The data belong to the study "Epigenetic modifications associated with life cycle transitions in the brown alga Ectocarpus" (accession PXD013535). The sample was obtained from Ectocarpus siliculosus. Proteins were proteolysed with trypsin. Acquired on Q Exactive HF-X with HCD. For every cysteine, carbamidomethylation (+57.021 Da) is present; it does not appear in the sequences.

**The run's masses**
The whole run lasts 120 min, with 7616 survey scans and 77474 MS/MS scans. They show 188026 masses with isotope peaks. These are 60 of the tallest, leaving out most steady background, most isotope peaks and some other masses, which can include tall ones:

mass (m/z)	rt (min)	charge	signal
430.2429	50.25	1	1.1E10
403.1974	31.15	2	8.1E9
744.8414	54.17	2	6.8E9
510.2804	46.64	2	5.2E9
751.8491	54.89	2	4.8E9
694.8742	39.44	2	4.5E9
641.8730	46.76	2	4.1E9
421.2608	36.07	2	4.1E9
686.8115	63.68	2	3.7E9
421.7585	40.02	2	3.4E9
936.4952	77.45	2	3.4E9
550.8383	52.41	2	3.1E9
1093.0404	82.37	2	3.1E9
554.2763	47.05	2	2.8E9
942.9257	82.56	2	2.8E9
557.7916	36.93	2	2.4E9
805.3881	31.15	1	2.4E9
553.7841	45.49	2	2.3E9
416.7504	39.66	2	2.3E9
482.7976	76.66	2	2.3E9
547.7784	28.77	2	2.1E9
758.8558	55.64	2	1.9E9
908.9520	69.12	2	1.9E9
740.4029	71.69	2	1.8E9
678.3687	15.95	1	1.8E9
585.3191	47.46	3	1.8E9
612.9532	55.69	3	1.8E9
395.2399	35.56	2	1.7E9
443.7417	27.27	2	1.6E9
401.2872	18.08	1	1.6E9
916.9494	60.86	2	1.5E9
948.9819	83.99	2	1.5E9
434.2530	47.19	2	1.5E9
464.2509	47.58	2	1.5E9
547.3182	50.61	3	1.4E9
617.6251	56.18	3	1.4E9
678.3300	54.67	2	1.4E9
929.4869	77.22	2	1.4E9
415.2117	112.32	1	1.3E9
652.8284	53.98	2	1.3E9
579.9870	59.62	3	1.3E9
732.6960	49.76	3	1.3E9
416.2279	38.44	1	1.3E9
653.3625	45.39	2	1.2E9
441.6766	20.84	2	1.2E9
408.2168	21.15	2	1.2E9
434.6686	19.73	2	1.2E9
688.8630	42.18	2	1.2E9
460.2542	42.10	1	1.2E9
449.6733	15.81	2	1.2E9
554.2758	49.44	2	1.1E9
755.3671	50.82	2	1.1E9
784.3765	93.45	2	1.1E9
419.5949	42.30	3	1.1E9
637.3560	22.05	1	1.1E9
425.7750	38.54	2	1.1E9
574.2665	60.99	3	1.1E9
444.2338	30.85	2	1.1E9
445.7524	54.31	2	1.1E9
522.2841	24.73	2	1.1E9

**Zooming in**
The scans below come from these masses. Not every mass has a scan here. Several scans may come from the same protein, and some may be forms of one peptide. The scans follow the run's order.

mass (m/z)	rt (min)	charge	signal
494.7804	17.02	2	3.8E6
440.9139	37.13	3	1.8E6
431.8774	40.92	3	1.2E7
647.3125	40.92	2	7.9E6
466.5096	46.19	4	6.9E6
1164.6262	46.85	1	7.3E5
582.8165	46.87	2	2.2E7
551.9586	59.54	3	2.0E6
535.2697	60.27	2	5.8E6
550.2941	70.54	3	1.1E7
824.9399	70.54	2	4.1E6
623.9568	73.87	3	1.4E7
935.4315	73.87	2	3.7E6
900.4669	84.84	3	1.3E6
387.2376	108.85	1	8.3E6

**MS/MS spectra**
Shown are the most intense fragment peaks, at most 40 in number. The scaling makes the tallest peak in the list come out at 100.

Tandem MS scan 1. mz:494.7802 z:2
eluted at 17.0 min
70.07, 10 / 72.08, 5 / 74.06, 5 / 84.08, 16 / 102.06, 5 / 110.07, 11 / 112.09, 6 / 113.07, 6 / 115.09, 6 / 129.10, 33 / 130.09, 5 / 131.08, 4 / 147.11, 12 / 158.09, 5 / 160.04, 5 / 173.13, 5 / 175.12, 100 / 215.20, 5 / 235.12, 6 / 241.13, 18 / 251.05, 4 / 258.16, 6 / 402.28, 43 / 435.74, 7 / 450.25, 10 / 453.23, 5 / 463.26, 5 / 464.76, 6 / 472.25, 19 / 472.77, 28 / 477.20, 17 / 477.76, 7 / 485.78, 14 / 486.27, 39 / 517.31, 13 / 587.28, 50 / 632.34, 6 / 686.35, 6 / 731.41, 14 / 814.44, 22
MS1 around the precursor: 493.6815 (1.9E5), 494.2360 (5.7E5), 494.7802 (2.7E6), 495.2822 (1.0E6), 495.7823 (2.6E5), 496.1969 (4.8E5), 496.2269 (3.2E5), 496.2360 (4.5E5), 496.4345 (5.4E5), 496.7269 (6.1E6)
Putative peptide: TRVDDVKR - confident
From: RRM domain-containing protein (Esi_0212_0057, D7FRC3)
Fragment ions:
72.08: imm(V)
74.06: a1
84.08: imm(K-17)
112.09: imm(R-17)
158.09: y1-17
175.12: y1
241.13: b2-17
258.16: b2
402.28: y3
435.74: y7-17^2
472.25: b4
485.78: precursor-18^2
486.27: precursor-17^2
517.31: y4
587.28: b5
632.34: y5
686.35: b6
731.41: y6
814.44: b7

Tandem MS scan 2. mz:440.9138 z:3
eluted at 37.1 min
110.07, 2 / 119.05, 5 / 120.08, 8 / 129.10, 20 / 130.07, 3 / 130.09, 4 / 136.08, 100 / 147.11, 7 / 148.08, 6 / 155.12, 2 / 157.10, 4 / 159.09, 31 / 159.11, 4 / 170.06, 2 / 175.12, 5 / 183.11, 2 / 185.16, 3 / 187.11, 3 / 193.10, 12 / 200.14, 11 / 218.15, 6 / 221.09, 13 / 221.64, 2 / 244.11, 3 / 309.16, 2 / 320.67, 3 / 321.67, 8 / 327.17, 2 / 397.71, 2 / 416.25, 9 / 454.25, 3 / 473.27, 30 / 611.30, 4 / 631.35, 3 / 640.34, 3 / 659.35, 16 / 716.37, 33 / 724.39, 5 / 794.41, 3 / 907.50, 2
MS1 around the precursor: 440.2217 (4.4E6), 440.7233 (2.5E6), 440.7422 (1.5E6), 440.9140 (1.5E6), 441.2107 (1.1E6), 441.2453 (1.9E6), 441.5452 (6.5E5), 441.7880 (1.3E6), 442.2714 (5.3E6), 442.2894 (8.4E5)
Putative peptide: NISVLYAQEKR - fairly confident
From: RRM domain-containing protein (Esi_0212_0057, D7FRC3)
Fragment ions:
136.08: imm(Y)
175.12: y1
200.14: a2
397.71: y6^2
454.25: y7^2
631.35: y5
794.41: y6
907.50: y7
Probable co-eluting peptide: YGWGPTAK (2+), giving y1 147.11, y2 218.15, b2 221.09, y4 416.25, y5 473.27, y6 659.35, y7 716.37

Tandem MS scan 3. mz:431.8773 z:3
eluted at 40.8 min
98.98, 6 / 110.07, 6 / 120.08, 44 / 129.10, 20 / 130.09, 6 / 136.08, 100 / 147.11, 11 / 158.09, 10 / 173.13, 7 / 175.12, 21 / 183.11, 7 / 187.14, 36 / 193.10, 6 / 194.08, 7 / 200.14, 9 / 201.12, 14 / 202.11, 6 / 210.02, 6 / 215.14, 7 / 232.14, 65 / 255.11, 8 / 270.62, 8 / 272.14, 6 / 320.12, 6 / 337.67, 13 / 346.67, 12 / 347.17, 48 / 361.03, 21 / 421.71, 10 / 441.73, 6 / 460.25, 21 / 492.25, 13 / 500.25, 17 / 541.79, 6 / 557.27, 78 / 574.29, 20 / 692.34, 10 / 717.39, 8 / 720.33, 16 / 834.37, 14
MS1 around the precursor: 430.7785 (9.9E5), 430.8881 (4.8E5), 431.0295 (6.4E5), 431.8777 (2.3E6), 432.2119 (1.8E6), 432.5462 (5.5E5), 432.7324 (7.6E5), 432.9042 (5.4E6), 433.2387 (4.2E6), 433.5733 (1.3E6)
Putative peptide: DRLDGYNLDGR - confident
From: RRM domain-containing protein (Esi_0212_0057, D7FRC3)
Fragment ions:
136.08: imm(Y)
158.09: y1-17
175.12: y1
232.14: y2
255.11: b2-17
270.62: b5-17^2
272.14: b2
347.17: y3
460.25: y4
500.25: b4
557.27: b5
574.29: y5
692.34: a6
720.33: b6
834.37: b7

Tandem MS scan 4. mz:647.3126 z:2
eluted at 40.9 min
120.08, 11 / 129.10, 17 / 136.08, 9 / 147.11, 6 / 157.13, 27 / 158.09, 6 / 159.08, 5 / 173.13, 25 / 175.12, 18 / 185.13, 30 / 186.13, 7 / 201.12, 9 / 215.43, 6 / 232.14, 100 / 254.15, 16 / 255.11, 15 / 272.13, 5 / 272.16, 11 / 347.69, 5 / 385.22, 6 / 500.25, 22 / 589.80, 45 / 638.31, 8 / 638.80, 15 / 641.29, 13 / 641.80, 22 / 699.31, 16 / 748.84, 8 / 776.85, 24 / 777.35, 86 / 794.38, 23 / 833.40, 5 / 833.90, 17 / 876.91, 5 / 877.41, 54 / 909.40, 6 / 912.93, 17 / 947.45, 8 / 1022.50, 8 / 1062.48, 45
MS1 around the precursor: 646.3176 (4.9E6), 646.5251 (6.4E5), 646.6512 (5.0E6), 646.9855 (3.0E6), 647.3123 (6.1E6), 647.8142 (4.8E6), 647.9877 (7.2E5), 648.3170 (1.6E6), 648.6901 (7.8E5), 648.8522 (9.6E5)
Same neutral mass as scan 3, at another charge and at about the same time. The peaks in common include scan 3's b2, b4, y1 and y2.
Putative peptide: DRLDGYNLDGR - confident
From: RRM domain-containing protein (Esi_0212_0057, D7FRC3)
Fragment ions:
136.08: imm(Y)
158.09: y1-17
175.12: y1
232.14: y2
255.11: b2-17
272.13: b2
385.22: b3
500.25: b4
589.80: y10^2
638.31: precursor-18^2
638.80: precursor-17^2
777.35: y7-17
794.38: y7
909.40: y8
947.45: b8
1022.50: y9
1062.48: b9

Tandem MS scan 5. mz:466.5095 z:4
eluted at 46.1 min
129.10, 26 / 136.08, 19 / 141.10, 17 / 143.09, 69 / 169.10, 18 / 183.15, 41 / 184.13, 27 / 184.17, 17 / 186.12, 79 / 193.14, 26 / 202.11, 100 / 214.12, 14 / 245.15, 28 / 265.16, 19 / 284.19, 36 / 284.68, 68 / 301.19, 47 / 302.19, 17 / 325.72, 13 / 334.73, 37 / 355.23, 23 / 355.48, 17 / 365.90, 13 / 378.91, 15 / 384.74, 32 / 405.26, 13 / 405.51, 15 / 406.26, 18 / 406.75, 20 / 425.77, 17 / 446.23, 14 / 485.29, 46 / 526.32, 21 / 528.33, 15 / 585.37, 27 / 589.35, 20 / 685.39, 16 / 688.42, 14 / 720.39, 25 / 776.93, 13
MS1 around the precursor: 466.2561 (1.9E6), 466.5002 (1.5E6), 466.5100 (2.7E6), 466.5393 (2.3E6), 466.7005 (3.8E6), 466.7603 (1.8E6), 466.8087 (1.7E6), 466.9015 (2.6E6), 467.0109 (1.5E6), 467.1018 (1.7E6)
Putative peptide: no peptide assigned

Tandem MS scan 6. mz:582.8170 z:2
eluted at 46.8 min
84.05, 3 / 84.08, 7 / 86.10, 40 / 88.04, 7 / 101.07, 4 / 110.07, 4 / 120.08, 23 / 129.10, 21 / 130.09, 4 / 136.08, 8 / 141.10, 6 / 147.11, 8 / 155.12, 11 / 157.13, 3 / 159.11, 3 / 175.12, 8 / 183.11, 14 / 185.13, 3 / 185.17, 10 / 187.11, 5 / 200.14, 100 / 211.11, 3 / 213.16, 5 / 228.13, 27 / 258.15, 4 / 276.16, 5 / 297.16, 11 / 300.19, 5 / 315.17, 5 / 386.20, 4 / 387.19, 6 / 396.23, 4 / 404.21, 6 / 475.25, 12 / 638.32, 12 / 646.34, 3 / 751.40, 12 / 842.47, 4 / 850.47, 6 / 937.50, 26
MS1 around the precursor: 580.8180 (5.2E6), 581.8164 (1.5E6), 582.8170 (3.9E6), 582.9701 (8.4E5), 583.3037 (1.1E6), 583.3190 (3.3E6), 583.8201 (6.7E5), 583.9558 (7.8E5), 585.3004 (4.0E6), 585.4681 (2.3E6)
Compared with scan 2, this peptide measures about 156.10 Da lighter. Moved by the same mass: that scan's y5 to 475.25 (y4 here), y6 to 638.32 (y5 here), y7 to 751.40 (y6 here).
Putative peptide: NISVLYAQEK - confident
From: RRM domain-containing protein (Esi_0212_0057, D7FRC3)
Fragment ions:
84.05: imm(E-18)
84.08: imm(K-17)
86.10: imm(L/I)
101.07: imm(Q)
129.10: y1-18
130.09: y1-17
136.08: imm(Y)
147.11: y1
159.11: int SV-28
185.17: int VL-28
187.11: int SV
200.14: a2
211.11: b2-17
213.16: int VL
228.13: b2
258.15: y2-18
276.16: y2
297.16: b3-18
300.19: int ISV
315.17: b3
386.20: y3-18
387.19: y3-17
396.23: b4-18
404.21: y3
475.25: y4
638.32: y5
751.40: y6
850.47: y7
937.50: y8

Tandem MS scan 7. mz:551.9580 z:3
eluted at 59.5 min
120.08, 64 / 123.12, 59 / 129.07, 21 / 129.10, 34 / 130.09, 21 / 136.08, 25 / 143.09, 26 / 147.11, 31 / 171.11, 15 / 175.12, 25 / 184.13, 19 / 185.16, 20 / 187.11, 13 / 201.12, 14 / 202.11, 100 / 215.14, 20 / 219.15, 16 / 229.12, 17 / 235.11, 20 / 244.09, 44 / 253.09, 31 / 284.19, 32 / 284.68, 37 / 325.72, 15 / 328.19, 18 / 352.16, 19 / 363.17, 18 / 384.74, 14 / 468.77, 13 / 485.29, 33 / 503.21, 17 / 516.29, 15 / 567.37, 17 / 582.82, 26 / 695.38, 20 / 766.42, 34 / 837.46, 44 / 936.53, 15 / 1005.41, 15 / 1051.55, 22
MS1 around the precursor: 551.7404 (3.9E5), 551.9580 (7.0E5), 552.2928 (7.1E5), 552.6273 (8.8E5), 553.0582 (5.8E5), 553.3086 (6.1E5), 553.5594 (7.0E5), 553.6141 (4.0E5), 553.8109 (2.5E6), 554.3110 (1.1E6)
Putative peptide: AGDFVLDVAATQYKR - confident
From: Ubiquinol cytochrome c reductase subunit QCR7 (QCR, D8LK78)
Fragment ions:
120.08: imm(F)
129.07: b2
136.08: imm(Y)
175.12: y1
244.09: b3
328.19: int VLD
468.77: y8^2
582.82: y10^2
695.38: y5
766.42: y6
837.46: y7
936.53: y8
1051.55: y9

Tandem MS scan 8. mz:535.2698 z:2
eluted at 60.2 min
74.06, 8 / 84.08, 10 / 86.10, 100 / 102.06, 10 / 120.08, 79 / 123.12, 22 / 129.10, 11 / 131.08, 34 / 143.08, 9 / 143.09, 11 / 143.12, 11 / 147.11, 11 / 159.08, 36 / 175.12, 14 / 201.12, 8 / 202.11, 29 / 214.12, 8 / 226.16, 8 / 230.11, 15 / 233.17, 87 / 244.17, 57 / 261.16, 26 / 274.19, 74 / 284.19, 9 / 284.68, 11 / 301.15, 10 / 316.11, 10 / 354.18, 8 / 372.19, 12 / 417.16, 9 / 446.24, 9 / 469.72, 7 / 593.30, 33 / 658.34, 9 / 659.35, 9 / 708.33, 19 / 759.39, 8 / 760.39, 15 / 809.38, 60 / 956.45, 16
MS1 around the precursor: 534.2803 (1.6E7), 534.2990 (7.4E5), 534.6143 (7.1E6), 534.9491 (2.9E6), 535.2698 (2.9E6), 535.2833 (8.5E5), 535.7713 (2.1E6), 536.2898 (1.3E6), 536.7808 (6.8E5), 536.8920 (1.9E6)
Putative peptide: IFTDFGDVR - confident
From: RRM domain-containing protein (Esi_0212_0057, D7FRC3)
Fragment ions:
74.06: imm(T)
86.10: imm(L/I)
120.08: imm(F)
175.12: y1
233.17: a2
261.16: b2
274.19: y2
372.19: y3-17
446.24: y4
469.72: y8-18^2
593.30: y5
708.33: y6
809.38: y7
956.45: y8
Probable co-eluting peptide: SAAAAVEAAVTGEEVPK (3+), giving y1 147.11, b2 159.08, b3 230.11, y2 244.17, b4 301.15, y6 658.34, y7 759.39

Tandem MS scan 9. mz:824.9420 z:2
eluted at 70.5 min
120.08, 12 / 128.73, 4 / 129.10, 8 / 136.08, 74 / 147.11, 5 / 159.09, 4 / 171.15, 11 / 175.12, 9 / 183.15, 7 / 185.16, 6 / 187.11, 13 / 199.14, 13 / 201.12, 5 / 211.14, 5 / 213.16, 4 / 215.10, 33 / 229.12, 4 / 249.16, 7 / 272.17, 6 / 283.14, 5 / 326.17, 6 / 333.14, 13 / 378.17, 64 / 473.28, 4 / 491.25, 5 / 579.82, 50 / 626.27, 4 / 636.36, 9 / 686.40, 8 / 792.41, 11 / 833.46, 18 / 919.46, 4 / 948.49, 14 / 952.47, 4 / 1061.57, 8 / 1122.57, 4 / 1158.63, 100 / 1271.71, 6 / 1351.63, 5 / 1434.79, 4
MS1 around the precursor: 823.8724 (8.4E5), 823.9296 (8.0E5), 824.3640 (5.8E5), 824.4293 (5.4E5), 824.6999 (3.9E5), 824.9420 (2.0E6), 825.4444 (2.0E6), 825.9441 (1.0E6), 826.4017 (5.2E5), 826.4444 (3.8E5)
Putative peptide: DVYLPLDFGTQKPR - confident
From: RRM domain-containing protein (Esi_0212_0057, D7FRC3)
Fragment ions:
120.08: imm(F)
136.08: imm(Y)
175.12: y1
183.15: int LP-28
187.11: a2
201.12: int LD-28
211.14: int LP
215.10: b2
229.12: int LD
272.17: y2
326.17: int PLD
378.17: b3
473.28: int VYLP
491.25: b4
579.82: y10^2
636.36: y11^2
686.40: y6
833.46: y7
948.49: y8
1061.57: y9
1158.63: y10
1271.71: y11

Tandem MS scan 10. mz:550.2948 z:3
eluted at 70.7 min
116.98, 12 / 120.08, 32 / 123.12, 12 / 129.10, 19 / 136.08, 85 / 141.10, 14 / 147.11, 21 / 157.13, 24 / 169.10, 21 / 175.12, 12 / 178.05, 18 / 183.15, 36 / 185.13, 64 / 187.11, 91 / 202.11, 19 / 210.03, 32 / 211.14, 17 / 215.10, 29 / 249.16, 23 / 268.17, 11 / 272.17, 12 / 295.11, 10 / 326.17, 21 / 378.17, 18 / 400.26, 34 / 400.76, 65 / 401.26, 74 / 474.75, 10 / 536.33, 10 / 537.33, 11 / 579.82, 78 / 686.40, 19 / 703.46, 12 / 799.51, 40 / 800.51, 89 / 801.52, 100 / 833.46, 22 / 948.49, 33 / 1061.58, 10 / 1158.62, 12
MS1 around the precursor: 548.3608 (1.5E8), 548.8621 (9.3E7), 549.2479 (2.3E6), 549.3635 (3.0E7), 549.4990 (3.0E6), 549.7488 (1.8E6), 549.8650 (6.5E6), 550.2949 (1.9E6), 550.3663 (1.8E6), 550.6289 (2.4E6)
The same neutral mass as scan 9, at another charge and at about the same time. The peaks in common include that scan's y1, y2, y6, y7, y8, y9, y10 and y10^2.
Putative peptide: DVYLPLDFGTQKPR - confident
From: RRM domain-containing protein (Esi_0212_0057, D7FRC3)
Fragment ions:
120.08: imm(F)
136.08: imm(Y)
175.12: y1
187.11: a2
215.10: b2
272.17: y2
326.17: int PLD
378.17: b3
474.75: y8^2
579.82: y10^2
686.40: y6
833.46: y7
948.49: y8
1061.58: y9
1158.62: y10

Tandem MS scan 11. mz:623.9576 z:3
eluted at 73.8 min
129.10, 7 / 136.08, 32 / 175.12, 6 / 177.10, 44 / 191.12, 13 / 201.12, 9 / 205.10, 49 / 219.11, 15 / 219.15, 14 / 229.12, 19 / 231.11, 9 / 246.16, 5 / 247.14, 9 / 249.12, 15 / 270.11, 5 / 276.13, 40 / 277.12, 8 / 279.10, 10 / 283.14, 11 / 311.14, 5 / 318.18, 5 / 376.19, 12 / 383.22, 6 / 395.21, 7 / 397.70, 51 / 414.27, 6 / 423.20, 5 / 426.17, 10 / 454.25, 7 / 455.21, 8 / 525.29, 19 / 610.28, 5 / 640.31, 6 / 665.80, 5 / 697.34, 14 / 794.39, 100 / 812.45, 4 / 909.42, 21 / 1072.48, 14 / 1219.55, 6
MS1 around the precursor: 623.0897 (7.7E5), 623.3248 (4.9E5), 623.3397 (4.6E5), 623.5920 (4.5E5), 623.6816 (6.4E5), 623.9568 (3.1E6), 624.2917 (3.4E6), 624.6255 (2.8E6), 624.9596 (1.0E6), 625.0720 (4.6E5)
Putative peptide: GFAFVEFYDPGDAAHAR - confident
From: RRM domain-containing protein (Esi_0212_0057, D7FRC3)
Fragment ions:
136.08: imm(Y)
175.12: y1
177.10: a2
191.12: int FA-28
201.12: int VE-28
205.10: b2
219.11: int FA
219.15: int FV-28
229.12: int VE
246.16: y2
247.14: int FV
249.12: int EF-28
270.11: int DPG
276.13: b3
277.12: int EF
279.10: int YD
283.14: int FY-28
311.14: int FY
318.18: int AFV
376.19: int FVE
383.22: y3
395.21: a4
397.70: y8^2
423.20: b4
426.17: int FYD
454.25: y4
455.21: y9^2
525.29: y5
610.28: y11^2
640.31: y6
665.80: y12-18^2
697.34: y7
794.39: y8
909.42: y9
1072.48: y10
1219.55: y11

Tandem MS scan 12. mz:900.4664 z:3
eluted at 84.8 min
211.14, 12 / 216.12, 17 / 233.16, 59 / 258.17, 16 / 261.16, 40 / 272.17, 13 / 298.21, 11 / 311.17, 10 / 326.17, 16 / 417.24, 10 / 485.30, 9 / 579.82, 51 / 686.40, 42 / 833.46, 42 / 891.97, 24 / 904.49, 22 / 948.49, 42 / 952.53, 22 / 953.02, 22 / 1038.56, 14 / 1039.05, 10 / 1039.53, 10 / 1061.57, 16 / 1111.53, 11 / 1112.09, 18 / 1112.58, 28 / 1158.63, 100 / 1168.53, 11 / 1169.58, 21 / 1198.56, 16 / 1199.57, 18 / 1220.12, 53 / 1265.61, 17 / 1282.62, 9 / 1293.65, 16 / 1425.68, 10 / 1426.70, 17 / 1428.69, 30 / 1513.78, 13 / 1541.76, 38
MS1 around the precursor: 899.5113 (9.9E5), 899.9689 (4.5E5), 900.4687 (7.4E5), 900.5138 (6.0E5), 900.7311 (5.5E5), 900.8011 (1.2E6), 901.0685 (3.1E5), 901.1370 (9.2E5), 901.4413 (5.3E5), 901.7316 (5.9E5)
Relative to scan 9, this peptide measures about 1050.51 Da heavier. Recurring here: that scan's y2, y6, y7, y8, y9, y10 and y10^2. Shifted by that mass: scan 9's b2 to 1265.61 (b11 here), b3 to 1428.69 (b12 here), b4 to 1541.76 (b13 here).
Putative peptide: IFTDFGDVRDVYLPLDFGTQKPR - confident
From: RRM domain-containing protein (Esi_0212_0057, D7FRC3)
Fragment ions:
211.14: int LP
233.16: a2
261.16: b2
272.17: y2
326.17: int PLD
417.24: y7^2
579.82: y10^2
686.40: y6
833.46: y7
948.49: y8
952.53: y16^2
1038.56: y18^2
1061.57: y9
1112.09: y19^2
1158.63: y10
1169.58: y20^2
1220.12: y21^2
1265.61: b11
1293.65: y22^2
1428.69: b12
1513.78: a13
1541.76: b13

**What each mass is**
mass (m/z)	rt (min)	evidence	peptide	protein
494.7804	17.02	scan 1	TRVDDVKR	RRM domain-containing protein (D7FRC3)
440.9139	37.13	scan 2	NISVLYAQEKR	RRM domain-containing protein (D7FRC3)
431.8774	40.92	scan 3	DRLDGYNLDGR	RRM domain-containing protein (D7FRC3)
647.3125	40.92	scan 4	DRLDGYNLDGR	RRM domain-containing protein (D7FRC3)
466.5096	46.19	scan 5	unknown	-
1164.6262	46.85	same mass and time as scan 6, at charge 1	NISVLYAQEK	RRM domain-containing protein (D7FRC3)
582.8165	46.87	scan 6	NISVLYAQEK	RRM domain-containing protein (D7FRC3)
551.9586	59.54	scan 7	AGDFVLDVAATQYKR	QCR
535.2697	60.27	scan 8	IFTDFGDVR	RRM domain-containing protein (D7FRC3)
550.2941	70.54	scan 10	DVYLPLDFGTQKPR	RRM domain-containing protein (D7FRC3)
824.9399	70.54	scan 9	DVYLPLDFGTQKPR	RRM domain-containing protein (D7FRC3)
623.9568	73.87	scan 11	GFAFVEFYDPGDAAHAR	RRM domain-containing protein (D7FRC3)
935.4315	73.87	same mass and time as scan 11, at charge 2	GFAFVEFYDPGDAAHAR	RRM domain-containing protein (D7FRC3)
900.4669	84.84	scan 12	IFTDFGDVRDVYLPLDFGTQKPR	RRM domain-containing protein (D7FRC3)
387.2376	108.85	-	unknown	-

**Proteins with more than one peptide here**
- Scans 1, 2, 3, 4, 6, 8, 9, 10, 11 and 12: 8 peptides of RRM domain-containing protein (Esi_0212_0057, D7FRC3). These scans cover residues 44-113 of its 270 residues.